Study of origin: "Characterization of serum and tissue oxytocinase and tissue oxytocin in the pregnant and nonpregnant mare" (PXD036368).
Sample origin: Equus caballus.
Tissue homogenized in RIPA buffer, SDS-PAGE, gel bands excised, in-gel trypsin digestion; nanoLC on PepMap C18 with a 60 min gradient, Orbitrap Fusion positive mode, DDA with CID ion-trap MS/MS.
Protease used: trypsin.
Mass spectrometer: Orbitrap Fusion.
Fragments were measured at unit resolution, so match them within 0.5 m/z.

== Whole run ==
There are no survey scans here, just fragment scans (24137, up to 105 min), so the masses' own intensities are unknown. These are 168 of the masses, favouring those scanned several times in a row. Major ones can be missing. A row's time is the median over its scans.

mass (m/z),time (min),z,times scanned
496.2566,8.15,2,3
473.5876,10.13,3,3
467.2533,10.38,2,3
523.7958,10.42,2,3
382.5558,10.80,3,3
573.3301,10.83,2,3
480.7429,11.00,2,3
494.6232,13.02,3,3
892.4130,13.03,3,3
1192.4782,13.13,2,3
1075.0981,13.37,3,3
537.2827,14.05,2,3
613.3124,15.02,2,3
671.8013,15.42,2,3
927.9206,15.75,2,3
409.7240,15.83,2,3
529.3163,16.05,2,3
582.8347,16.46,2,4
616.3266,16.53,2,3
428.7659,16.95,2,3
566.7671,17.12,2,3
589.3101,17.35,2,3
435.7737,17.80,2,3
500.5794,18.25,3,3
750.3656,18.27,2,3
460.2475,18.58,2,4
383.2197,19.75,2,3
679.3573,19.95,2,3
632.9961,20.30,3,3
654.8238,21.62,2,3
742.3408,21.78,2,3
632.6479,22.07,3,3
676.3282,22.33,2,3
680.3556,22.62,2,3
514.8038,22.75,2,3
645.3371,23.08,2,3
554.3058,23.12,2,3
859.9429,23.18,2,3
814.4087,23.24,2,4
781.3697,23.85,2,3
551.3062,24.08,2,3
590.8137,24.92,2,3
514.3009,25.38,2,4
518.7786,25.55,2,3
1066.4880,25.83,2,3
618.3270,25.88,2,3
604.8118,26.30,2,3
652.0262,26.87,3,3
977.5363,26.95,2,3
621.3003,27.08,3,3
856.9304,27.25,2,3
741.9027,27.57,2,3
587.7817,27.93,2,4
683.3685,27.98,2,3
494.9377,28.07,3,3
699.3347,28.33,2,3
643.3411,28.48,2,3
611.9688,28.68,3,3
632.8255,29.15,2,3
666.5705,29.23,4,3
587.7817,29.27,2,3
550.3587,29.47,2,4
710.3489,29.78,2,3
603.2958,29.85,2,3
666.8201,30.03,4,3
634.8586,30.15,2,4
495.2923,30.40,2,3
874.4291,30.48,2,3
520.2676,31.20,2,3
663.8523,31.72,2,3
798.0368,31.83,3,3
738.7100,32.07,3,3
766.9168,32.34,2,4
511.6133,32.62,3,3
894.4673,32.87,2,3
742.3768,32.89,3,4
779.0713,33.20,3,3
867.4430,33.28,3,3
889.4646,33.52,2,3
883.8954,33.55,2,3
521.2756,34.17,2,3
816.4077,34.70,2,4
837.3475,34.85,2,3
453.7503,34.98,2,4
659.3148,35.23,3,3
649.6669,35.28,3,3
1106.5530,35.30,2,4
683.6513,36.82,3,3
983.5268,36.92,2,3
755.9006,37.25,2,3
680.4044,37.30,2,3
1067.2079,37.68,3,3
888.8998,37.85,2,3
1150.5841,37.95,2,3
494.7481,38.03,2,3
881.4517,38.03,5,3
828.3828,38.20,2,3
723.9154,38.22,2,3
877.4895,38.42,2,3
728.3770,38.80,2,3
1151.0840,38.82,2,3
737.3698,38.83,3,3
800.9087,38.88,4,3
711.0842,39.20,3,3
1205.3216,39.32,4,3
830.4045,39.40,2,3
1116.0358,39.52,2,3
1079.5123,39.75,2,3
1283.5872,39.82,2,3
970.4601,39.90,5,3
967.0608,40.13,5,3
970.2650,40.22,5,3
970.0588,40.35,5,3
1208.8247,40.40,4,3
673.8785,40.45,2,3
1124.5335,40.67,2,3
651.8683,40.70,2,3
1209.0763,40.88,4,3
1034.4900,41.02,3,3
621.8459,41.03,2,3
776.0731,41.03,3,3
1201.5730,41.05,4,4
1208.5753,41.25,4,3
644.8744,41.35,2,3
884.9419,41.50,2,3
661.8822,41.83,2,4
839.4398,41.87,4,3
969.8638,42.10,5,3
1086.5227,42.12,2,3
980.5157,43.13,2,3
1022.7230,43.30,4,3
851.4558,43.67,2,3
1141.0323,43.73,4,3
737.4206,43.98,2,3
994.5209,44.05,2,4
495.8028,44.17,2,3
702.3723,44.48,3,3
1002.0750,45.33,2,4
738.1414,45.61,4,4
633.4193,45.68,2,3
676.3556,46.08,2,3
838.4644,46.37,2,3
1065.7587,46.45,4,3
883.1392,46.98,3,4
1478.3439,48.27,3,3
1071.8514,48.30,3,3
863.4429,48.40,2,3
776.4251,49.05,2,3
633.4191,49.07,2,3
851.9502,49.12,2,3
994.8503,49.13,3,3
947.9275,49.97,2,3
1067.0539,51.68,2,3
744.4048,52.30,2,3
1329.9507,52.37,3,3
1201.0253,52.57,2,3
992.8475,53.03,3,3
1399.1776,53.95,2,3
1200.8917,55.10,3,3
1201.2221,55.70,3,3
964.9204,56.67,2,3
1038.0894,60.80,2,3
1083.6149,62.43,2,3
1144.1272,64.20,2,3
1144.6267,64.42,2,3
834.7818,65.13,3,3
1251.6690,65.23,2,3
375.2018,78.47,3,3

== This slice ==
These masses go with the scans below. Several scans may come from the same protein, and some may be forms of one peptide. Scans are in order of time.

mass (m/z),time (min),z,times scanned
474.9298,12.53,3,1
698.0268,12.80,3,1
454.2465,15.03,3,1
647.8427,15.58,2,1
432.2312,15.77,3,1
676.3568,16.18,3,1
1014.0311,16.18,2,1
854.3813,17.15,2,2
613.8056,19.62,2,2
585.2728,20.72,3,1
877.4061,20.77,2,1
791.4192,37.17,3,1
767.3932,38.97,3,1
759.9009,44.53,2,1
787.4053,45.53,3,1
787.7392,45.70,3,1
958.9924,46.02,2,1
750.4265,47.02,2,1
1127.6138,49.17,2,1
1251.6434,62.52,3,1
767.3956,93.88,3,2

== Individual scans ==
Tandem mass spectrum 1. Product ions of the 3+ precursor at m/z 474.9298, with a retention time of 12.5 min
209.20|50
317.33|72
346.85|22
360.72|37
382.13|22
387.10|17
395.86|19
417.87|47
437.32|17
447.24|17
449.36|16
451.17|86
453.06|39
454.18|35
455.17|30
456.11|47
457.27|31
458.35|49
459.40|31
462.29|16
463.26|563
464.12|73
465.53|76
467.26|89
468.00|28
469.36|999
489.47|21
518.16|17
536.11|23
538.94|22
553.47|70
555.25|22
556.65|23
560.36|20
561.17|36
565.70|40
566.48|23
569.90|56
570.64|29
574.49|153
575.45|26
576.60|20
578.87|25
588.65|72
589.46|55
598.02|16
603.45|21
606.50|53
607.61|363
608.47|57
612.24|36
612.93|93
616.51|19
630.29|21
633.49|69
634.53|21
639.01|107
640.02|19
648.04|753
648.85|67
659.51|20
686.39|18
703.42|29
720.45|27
Best hit: KFAELNSPNKFK, probability 99%
Source protein: Cytosolic non-specific dipeptidase (CNDP2, F7B5P1)
Ions assigned: prec-H2O^3+ 469.36 | y10^2+ 574.49 | y5 633.49 | y5 isotope 634.53 | b11^2+ or y11-H2O^2+ 639.01 | y11^2+ 648.04 | y6 720.45

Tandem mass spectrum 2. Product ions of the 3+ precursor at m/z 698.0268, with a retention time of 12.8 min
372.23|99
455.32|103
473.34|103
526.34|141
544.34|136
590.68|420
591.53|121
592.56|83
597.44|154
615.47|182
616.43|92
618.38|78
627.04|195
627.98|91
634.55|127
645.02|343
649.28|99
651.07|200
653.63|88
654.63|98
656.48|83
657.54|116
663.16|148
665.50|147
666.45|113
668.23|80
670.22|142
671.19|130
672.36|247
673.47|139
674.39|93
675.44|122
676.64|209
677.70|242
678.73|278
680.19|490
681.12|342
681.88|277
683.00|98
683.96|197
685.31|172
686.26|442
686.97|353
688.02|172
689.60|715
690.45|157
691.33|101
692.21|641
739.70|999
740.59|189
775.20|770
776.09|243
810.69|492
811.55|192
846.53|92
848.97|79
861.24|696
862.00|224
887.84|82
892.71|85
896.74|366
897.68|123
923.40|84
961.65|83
Best hit: AASAATAAPTATPAAHESGTIPK, probability 90%
Source protein: Alkylglycerone-phosphate synthase (AGPS, A0A9L0TT61)
Ions assigned: b5 372.23 | b6 473.34 | b7 544.34 | prec-H2O^3+ 692.21 | y15^2+ 739.70 | y16^2+ 775.20 | y17^2+ 810.69 | y18^2+ 861.24 | y19^2+ 896.74

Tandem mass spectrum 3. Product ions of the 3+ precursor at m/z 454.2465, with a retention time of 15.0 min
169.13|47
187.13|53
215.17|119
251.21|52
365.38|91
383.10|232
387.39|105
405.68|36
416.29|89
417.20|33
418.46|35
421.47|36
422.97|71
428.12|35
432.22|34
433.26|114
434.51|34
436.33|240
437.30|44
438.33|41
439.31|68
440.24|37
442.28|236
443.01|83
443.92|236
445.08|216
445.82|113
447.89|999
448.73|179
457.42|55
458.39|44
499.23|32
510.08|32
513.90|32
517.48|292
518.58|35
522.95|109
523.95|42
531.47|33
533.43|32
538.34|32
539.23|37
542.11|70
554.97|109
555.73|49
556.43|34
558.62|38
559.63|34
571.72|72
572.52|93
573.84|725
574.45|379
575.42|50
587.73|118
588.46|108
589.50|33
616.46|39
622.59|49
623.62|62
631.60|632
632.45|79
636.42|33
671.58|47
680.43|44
Best hit: VDLM[Oxidation]LSTQPGRK, probability 99%
Source protein: Solute carrier family 3 member 2 (SLC3A2, A0A3Q2HBF9)
Ions assigned: a2 187.13 | b2 215.17 | y10^3+ 383.10 | y7^2+ 387.39 | y8^2+ or b8-H2O^2+ 443.92 | y9^2+ 517.48 | y10^2+ 573.84 | b5 588.46 | b5 isotope 589.50 | y11^2+ 631.60

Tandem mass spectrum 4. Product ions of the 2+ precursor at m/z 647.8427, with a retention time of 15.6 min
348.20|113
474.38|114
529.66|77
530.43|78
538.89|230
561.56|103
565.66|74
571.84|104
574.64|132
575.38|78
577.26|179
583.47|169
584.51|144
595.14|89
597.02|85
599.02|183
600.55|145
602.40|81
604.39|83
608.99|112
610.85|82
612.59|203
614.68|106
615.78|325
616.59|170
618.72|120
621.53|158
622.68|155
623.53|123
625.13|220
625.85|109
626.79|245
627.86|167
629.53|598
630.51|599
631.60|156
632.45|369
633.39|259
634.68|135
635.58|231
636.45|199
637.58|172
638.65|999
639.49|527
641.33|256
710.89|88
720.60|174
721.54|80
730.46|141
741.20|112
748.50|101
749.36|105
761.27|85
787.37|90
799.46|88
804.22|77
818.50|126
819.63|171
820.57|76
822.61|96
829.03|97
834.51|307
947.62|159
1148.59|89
Best hit: FAELNSPNKFK, probability 99%
Source protein: Cytosolic non-specific dipeptidase (CNDP2, F7B5P1)
Ions assigned: b3 348.20 | y8^2+ 474.38 | y9^2+ 538.89 | b5 575.38 | prec-H2O^2+ 638.65 | y6 720.60 | y6 isotope 721.54 | y7 834.51 | y8 947.62 | b10 1148.59

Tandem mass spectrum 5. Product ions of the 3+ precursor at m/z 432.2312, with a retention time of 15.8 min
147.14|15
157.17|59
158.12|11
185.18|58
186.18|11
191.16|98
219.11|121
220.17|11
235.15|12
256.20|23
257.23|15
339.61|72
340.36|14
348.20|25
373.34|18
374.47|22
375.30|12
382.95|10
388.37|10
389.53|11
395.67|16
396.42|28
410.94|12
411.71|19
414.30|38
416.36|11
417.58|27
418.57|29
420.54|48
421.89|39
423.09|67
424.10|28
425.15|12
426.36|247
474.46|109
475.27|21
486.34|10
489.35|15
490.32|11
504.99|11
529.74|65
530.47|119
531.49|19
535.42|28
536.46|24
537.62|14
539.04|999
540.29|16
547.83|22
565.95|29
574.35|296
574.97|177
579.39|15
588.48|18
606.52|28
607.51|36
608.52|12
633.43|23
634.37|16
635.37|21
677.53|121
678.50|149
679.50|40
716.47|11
The same neutral mass as scan 4, at another charge and at about the same time. The peaks in common include scan 4's b5, y8^2+ and y9^2+.
Best hit: FAELNSPNKFK, probability 99%
Source protein: Cytosolic non-specific dipeptidase (CNDP2, F7B5P1)
Ions assigned: b2 219.11 | y7^2+ 417.58 | prec-H2O^3+ 426.36 | y8^2+ 474.46 | y9^2+ 539.04 | y10^2+ 574.35 | b5 574.97

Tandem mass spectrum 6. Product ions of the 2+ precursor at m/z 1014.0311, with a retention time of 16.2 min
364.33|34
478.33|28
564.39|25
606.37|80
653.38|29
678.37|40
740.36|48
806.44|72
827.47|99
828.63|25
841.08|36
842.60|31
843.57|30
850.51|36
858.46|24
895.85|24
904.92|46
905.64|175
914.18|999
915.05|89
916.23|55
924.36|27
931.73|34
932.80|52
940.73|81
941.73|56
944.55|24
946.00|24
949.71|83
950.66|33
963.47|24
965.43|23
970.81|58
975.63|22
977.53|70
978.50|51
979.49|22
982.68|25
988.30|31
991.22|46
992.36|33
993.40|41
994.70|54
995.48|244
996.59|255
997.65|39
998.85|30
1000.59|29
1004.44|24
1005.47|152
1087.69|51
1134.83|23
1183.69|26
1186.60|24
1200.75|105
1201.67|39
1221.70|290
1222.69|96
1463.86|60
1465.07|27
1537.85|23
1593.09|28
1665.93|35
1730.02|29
Best hit: SLPHENKPLALSSYQTNK, probability 99%
Source protein: Cystatin domain-containing protein (A0A9L0TL07)
Ions assigned: b5 564.39 | y5 653.38 | b6 678.37 | y6 740.36 | b7 806.44 | y7 827.47 | y7 isotope 828.63 | y16^2+ 914.18 | y8 940.73 | y8 isotope 941.73 | b10 1087.69 | b11-NH3 1183.69 | b11 1200.75 | b11 isotope 1201.67 | y11 1221.70 | y11 isotope 1222.69 | y13 1463.86 | b14 1537.85 | b15 1665.93 | y15 1730.02

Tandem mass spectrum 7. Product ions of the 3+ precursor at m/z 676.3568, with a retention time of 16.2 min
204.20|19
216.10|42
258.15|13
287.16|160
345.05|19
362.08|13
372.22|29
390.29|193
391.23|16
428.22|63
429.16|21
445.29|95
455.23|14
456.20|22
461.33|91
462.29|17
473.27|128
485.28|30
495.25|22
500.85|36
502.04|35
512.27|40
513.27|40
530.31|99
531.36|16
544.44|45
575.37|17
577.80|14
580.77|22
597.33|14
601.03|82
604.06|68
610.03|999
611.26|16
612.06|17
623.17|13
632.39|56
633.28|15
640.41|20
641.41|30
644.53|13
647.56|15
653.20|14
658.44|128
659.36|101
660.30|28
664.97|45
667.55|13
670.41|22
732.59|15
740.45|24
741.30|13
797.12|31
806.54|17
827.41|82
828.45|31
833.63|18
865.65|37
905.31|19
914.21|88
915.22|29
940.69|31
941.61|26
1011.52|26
The same neutral mass as scan 6, at another charge and at about the same time. Shared peaks include that scan's y6, y7 and y16^2+.
Best hit: SLPHENKPLALSSYQTNK, probability 99%
Source protein: Cystatin domain-containing protein (A0A9L0TL07)
Ions assigned: y4-NH3 473.27 | b10^2+ 544.44 | b11^2+ 601.03 | y16^3+ 610.03 | y6 740.45 | y6 isotope 741.30 | y14^2+ 797.12 | y7 827.41 | y7 isotope 828.45 | y15^2+ 865.65 | y16^2+ 914.21 | y9 1011.52

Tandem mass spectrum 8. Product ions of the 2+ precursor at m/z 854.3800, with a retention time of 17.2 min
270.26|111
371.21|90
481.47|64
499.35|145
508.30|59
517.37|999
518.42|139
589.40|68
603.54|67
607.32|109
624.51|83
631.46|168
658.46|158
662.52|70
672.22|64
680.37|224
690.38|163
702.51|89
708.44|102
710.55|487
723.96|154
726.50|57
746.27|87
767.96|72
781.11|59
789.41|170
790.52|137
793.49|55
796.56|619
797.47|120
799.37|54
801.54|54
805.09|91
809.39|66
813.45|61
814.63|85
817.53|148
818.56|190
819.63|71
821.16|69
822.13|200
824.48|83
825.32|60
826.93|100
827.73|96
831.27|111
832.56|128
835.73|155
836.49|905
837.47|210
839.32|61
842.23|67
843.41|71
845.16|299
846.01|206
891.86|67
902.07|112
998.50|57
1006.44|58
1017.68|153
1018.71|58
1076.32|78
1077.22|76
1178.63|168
Best hit: DGDGDDDTVADITNRK as its M+1 isotope, probability 99%
Source protein: Scinderin (SCIN, A0A3Q2KS36)
Ions assigned: b3-H2O 270.26 | y4 518.42 | y11^2+ 624.51 | y5 631.46 | b7-H2O 672.22 | b7 690.38 | y13^2+ 710.55 | y14^2+ 767.96 | y15^2+ 796.56 | y7 817.53 | prec-H2O^2+ 845.16 | y9 1017.68 | y9 isotope 1018.71 | b11 1076.32

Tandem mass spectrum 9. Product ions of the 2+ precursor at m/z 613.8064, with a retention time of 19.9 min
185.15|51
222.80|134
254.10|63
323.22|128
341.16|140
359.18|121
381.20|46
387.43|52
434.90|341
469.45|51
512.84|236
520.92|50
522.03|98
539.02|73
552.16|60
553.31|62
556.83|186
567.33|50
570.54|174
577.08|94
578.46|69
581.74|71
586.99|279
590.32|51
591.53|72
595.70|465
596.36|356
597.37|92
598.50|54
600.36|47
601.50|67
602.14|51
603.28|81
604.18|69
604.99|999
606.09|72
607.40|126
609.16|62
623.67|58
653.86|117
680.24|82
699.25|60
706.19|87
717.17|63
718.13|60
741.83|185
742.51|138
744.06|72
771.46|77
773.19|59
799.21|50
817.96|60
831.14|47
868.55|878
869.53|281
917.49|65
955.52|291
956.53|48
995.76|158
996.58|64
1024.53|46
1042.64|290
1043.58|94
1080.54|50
Best hit: SPSSPYNLAYK, probability 99%
Source protein: Renin receptor (ATP6AP2, A0A9L0TF38)
Ions assigned: b2 185.15 | b3-H2O 254.10 | b4-H2O 341.16 | b4 359.18 | y3 381.20 | y7^2+ 434.90 | y9-H2O^2+ 512.84 | y9^2+ 522.03 | y10^2+ 570.54 | prec-H2O^2+ 604.99 | y6 771.46 | y7 868.55 | y7 isotope 869.53 | b9 917.49 | y8 955.52 | y8 isotope 956.53 | y9-H2O 1024.53 | y9 1042.64 | y9 isotope 1043.58 | b10 1080.54

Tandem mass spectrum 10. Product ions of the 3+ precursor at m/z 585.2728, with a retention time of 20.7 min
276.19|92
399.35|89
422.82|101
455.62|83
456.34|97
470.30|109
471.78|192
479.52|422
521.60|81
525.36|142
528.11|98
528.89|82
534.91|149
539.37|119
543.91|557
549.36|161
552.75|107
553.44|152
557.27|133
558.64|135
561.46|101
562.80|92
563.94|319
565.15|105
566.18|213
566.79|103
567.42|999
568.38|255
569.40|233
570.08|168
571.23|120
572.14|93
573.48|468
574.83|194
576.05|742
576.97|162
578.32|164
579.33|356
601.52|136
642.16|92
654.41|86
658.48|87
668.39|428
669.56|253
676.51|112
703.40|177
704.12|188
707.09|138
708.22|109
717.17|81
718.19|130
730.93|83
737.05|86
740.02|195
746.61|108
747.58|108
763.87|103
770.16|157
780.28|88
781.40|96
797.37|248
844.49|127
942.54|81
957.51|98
Best hit: VVHSYEELEDNYTR, probability 99%
Source protein: Pyruvate carboxylase (PC, A0A5F5PVH8)
Ions assigned: y2 276.19 | b7^2+ 422.82 | b8^2+ 479.52 | b9^2+ 543.91 | y4 553.44 | y9-H2O^2+ 576.05 | prec-H2O^3+ 579.33 | b10^2+ 601.52 | b11^2+ 658.48 | y5 668.39 | b12^2+ 740.02 | y6 797.37 | b7 844.49 | b8 957.51

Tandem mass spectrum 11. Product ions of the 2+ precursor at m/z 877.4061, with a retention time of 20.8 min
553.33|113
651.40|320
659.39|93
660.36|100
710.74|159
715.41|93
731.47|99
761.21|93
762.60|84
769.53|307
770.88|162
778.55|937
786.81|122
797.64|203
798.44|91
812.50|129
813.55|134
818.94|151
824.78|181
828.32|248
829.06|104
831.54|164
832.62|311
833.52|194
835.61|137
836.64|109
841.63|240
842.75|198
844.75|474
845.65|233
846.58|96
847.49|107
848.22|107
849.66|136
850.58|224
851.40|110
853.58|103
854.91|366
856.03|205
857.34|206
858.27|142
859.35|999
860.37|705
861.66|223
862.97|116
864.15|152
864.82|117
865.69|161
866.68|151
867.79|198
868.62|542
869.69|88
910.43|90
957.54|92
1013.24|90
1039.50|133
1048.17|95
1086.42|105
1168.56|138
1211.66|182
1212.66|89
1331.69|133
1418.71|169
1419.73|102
The same neutral mass as scan 10, at another charge and at about the same time. Recurring here: scan 10's b7, b8, y4 and y6.
Best hit: VVHSYEELEDNYTR, probability 99%
Source protein: Pyruvate carboxylase (PC, A0A5F5PVH8)
Ions assigned: y4 553.33 | b6 715.41 | y12^2+ 778.55 | y6 797.64 | y6 isotope 798.44 | y13^2+ 828.32 | b7 844.75 | b7 isotope 845.65 | prec-H2O^2+ 868.62 | b8 957.54 | y8 1039.50 | y9 1168.56 | y10 1331.69 | y11 1418.71 | y11 isotope 1419.73

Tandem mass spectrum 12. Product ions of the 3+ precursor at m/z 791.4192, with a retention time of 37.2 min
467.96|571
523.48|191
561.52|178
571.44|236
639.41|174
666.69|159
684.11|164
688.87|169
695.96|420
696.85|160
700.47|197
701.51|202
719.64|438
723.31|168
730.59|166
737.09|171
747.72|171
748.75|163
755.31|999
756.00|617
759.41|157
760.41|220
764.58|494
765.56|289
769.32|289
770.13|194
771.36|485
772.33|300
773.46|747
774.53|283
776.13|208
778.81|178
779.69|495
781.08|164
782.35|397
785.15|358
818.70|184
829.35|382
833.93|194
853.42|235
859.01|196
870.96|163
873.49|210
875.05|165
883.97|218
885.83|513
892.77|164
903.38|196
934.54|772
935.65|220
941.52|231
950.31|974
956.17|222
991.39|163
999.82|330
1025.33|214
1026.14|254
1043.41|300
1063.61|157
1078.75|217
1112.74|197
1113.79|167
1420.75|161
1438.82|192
Best hit: ESASVELEHLTLEPHEGLLLR, probability 99%
Source protein: Solute carrier family 3 member 2 (SLC3A2, A0A3Q2HBF9)
Ions assigned: y8^2+ 467.96 | y5 571.44 | y11^2+ 639.41 | y6 700.47 | y19^3+ or b13^2+ 719.64 | b14-H2O^2+ 759.41 | y13^2+ 764.58 | y14^2+ 829.35 | y15^2+ 885.83 | y8 934.54 | y8 isotope 935.65 | y16^2+ 950.31 | y17^2+ 999.82 | y18^2+ or b19^2+ 1043.41 | y9 1063.61 | y19^2+ 1078.75 | b13 1438.82

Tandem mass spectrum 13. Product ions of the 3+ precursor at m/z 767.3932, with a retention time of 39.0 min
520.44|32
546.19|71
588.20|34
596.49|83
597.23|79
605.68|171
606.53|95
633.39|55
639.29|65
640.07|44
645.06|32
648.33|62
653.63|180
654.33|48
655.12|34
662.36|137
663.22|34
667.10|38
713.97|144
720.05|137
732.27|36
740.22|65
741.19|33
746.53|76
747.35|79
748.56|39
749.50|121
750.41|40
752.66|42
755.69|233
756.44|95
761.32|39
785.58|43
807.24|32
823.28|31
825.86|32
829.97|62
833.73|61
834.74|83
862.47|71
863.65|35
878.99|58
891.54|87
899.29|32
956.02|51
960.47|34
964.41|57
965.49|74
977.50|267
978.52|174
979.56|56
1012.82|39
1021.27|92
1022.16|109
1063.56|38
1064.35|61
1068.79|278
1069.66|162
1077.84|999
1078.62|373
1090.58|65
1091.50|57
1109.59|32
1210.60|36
Best hit: not identified

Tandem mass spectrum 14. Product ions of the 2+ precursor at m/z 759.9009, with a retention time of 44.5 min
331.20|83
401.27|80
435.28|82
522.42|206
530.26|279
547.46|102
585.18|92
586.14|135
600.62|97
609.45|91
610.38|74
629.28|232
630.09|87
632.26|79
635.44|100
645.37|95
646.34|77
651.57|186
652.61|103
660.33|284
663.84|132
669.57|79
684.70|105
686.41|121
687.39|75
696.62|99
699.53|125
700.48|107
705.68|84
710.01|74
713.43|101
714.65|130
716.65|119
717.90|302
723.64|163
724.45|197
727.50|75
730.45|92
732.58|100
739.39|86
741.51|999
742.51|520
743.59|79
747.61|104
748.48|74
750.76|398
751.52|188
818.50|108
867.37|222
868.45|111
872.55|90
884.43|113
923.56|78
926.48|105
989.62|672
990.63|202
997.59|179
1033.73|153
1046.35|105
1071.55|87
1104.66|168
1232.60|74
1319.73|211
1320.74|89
Best hit: AQSQDPGSLLSLFR, probability 99%
Source protein: Solute carrier family 3 member 2 (SLC3A2, A0A3Q2HBF9)
Ions assigned: y3 435.28 | y4 522.42 | b5 530.26 | y5 635.44 | y13^2+ 724.45 | y6 748.48 | prec-H2O^2+ 750.76 | y7-NH3 818.50 | b9-NH3 867.37 | b9-NH3 isotope 868.45 | b9 884.43 | y9 989.62 | y9 isotope 990.63 | b10 997.59 | y10 1104.66 | y11 1232.60 | y12 1319.73 | y12 isotope 1320.74

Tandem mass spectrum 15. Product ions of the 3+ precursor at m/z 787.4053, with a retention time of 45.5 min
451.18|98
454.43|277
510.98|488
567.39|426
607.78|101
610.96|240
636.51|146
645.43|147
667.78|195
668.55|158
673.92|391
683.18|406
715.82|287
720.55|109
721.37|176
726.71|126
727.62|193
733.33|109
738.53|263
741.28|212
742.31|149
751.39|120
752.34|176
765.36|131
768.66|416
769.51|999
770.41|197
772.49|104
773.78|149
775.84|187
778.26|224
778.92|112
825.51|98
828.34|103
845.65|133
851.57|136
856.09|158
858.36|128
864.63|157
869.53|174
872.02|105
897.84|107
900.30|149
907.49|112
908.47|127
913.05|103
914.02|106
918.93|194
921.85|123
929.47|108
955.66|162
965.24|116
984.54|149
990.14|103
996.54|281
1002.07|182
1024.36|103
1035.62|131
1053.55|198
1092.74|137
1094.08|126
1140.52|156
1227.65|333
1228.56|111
Best hit: SLLHGDFHILSSGPDLFSYVR, probability 99%
Source protein: Solute carrier family 3 member 2 (SLC3A2, A0A3Q2HBF9)
Ions assigned: b4 451.18 | b8^2+ 454.43 | b9^2+ 510.98 | b10^2+ 567.39 | b11^2+ 610.96 | b13-H2O^2+ 673.92 | b13^2+ or y18^3+ 683.18 | y13^2+ 727.62 | b7-H2O 752.34 | b16^2+ 845.65 | y15^2+ 869.53 | b8 907.49 | y17^2+ 955.66 | y8 996.54 | y18^2+ 1024.36 | y9 1053.55 | y10 1140.52 | y11 1227.65 | y11 isotope 1228.56

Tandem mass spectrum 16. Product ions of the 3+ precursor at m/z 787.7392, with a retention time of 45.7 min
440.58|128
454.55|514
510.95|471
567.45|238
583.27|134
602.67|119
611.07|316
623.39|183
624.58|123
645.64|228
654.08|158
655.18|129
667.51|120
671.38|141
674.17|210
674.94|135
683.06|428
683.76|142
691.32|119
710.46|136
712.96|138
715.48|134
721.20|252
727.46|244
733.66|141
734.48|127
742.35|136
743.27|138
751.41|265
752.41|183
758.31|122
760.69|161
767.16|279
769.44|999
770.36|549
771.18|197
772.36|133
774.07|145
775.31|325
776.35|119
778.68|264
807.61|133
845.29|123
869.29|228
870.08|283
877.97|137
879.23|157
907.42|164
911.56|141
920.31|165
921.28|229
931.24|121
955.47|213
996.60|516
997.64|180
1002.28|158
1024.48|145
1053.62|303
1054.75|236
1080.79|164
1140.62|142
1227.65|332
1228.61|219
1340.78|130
Best hit: SLLHGDFHILSSGPDLFSYVR as its M+1 isotope, probability 99%
Source protein: Solute carrier family 3 member 2 (SLC3A2, A0A3Q2HBF9)
Ions assigned: b8^2+ 454.55 | b9^2+ 510.95 | b10^2+ 567.45 | b11^2+ 611.07 | b6 623.39 | b12-H2O^2+ 645.64 | y5 671.38 | b13^2+ 683.06 | y13^2+ 727.46 | b8 907.42 | y17^2+ 955.47 | y8 996.60 | y8 isotope 997.64 | y9 1053.62 | y9 isotope 1054.75 | y19^2+ 1080.79 | y10 1140.62 | y11 1227.65 | y11 isotope 1228.61 | y12 1340.78

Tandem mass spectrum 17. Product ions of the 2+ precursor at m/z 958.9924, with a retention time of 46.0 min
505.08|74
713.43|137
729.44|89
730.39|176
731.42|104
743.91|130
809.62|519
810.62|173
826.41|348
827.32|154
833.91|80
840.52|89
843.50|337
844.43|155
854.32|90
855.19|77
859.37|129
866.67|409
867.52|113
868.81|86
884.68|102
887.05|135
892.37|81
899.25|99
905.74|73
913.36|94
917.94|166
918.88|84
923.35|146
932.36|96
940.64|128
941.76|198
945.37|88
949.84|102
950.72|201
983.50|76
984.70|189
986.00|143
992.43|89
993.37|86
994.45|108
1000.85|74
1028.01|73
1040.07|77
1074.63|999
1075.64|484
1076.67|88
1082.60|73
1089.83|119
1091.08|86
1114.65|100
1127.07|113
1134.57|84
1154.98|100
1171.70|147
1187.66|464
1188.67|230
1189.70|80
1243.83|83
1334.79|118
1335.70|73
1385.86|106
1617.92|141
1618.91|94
Best hit: GQNPWFLPDEITTVATK, probability 90%
Source protein: Solute carrier family 3 member 2 (SLC3A2, A0A3Q2HBF9)
Ions assigned: b6-NH3 713.43 | b6 730.39 | b6 isotope 731.42 | y14^2+ 809.62 | b7-NH3 826.41 | b7-NH3 isotope 827.32 | b7 843.50 | b7 isotope 844.43 | y15^2+ 866.67 | b8 940.64 | y10 1074.63 | y10 isotope 1075.64 | y11 1187.66 | y11 isotope 1188.67 | y12 1334.79 | y12 isotope 1335.70 | y14 1617.92 | y14 isotope 1618.91

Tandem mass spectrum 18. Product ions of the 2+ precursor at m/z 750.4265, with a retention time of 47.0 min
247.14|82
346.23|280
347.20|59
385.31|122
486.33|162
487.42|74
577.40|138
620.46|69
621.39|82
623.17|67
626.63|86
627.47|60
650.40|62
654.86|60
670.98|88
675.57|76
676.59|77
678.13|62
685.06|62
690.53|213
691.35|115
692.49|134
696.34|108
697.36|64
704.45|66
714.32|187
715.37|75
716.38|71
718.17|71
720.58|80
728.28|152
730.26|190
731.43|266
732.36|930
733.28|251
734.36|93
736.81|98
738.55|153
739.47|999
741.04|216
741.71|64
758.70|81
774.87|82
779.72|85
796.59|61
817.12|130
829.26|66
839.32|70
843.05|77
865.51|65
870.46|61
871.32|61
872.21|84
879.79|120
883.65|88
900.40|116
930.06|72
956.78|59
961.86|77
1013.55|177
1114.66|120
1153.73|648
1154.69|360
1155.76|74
Best hit: M[Oxidation]VVPLAC[Carbamidomethyl]LLTPLR as its M+1 isotope, probability 98%
Source protein: Protein transport protein SEC23 (SEC23B, A0A9L0T0U2)
Ions assigned: b2 247.14 | b3 346.23 | y3 385.31 | y4 486.33 | y10^2+ 577.40 | y12^2+ 676.59 | prec-H2O^2+ 741.04 | b8 900.40 | b9 1013.55 | b10 1114.66 | y10 1153.73 | y10 isotope 1154.69

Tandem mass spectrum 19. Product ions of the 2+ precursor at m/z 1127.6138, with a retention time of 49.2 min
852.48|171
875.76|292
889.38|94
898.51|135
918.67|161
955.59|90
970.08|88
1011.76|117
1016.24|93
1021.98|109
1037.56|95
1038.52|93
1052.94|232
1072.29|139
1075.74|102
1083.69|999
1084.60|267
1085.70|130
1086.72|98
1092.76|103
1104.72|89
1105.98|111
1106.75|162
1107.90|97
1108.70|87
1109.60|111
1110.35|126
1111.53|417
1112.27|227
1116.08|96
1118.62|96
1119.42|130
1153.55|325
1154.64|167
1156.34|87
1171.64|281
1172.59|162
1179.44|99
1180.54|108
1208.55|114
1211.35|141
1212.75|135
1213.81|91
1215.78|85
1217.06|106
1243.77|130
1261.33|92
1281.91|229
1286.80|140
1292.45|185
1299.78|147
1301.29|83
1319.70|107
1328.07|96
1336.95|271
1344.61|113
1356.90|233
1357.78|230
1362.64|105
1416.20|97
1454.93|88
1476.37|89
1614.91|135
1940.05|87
Best hit: SQLIVVEEGSEPSELLQVLGK, probability 90%
Source protein: Scinderin (SCIN, A0A3Q2KS36)
Ions assigned: b8 898.51 | b9 955.59 | y10 1083.69 | y10 isotope 1084.60 | prec-H2O^2+ 1118.62 | b11-H2O 1153.55 | b11 1171.64 | b11 isotope 1172.59 | y11 1212.75 | y11 isotope 1213.81 | y12 1299.78 | y13 1356.90 | y13 isotope 1357.78 | y15 1614.91

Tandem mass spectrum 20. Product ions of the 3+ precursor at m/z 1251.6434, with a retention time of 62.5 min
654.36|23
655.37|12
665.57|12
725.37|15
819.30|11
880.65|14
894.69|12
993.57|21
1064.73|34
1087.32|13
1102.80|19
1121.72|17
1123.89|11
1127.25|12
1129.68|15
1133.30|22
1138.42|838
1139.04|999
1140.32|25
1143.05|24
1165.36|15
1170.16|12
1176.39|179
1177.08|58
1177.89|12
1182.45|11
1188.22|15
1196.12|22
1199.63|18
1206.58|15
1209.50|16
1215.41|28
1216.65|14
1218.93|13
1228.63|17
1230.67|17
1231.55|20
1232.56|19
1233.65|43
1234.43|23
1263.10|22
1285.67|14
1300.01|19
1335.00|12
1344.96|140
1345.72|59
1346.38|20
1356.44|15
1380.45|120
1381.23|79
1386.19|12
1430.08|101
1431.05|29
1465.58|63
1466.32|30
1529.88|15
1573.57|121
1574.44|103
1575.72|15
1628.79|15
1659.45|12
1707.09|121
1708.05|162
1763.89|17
Best hit: ILIPGISEAVAPVTEEELELYDKIDFDLEEYAK as its M+1 isotope, probability 90%
Source protein: Cytosolic non-specific dipeptidase (CNDP2, F7B5P1)
Ions assigned: b10 993.57 | b11 1064.73 | y30^3+ 1138.42 | y31^3+ 1176.39 | y19^2+ 1196.12 | y22^2+ 1344.96 | y23^2+ 1380.45 | y24^2+ 1430.08 | y25^2+ 1465.58 | y27^2+ 1573.57 | y30^2+ 1707.09

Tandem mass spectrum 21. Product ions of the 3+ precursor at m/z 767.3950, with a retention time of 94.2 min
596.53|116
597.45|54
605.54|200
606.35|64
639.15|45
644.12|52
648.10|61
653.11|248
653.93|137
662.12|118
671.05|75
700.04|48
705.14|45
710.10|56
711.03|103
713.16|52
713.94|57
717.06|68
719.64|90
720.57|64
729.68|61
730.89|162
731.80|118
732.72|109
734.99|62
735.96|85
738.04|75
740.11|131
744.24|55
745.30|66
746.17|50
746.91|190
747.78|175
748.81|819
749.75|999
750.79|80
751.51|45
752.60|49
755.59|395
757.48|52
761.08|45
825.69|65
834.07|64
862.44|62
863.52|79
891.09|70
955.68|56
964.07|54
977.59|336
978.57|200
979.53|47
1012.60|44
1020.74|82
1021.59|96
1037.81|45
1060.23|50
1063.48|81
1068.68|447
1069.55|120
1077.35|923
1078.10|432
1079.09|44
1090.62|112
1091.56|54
Best hit: RLVHQNSASDDAEASMISKLK, probability 85%
Source protein: Cullin-1 (CUL1, A0A9L0RG66)
Ions assigned: y6 719.64

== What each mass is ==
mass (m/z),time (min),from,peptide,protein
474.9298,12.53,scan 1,KFAELNSPNKFK,CNDP2
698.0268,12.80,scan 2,AASAATAAPTATPAAHESGTIPK,AGPS
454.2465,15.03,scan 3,VDLM[Oxidation]LSTQPGRK,SLC3A2
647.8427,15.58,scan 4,FAELNSPNKFK,CNDP2
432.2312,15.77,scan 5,FAELNSPNKFK,CNDP2
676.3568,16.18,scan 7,SLPHENKPLALSSYQTNK,Cystatin domain-containing protein (A0A9L0TL07)
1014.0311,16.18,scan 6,SLPHENKPLALSSYQTNK,Cystatin domain-containing protein (A0A9L0TL07)
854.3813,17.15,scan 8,DGDGDDDTVADITNRK as its M+1 isotope,SCIN
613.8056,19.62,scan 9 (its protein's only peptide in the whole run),SPSSPYNLAYK,ATP6AP2 (rests on one peptide)
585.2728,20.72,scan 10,VVHSYEELEDNYTR,Pyruvate carboxylase (A0A5F5PVH8)
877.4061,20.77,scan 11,VVHSYEELEDNYTR,Pyruvate carboxylase (A0A5F5PVH8)
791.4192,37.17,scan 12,ESASVELEHLTLEPHEGLLLR,SLC3A2
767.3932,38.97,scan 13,unlabelled,-
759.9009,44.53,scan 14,AQSQDPGSLLSLFR,SLC3A2
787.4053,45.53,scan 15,SLLHGDFHILSSGPDLFSYVR,SLC3A2
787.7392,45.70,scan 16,SLLHGDFHILSSGPDLFSYVR as its M+1 isotope,SLC3A2
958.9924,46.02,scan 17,GQNPWFLPDEITTVATK,SLC3A2
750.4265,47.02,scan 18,M[Oxidation]VVPLAC[Carbamidomethyl]LLTPLR as its M+1 isotope,SEC23B
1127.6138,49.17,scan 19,SQLIVVEEGSEPSELLQVLGK,SCIN
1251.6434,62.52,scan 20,ILIPGISEAVAPVTEEELELYDKIDFDLEEYAK as its M+1 isotope,CNDP2
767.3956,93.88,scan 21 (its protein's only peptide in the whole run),RLVHQNSASDDAEASMISKLK,CUL1 (rests on one peptide)

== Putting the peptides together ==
- Scans 1, 4, 5 and 20: 3 peptides of Cytosolic non-specific dipeptidase (CNDP2, F7B5P1). These scans cover residues 257-289 and 364-375 of its 475 residues.
- Scans 3, 12, 14, 15, 16 and 17: 5 peptides of Solute carrier family 3 member 2 (SLC3A2, A0A3Q2HBF9). These scans cover residues 278-294, 476-489, 500-520 and 558-590 of its 595 residues.
- Scans 8 and 19: 2 peptides of Scinderin (SCIN, A0A3Q2KS36). These scans cover residues 206-226 and 232-247 of its 714 residues.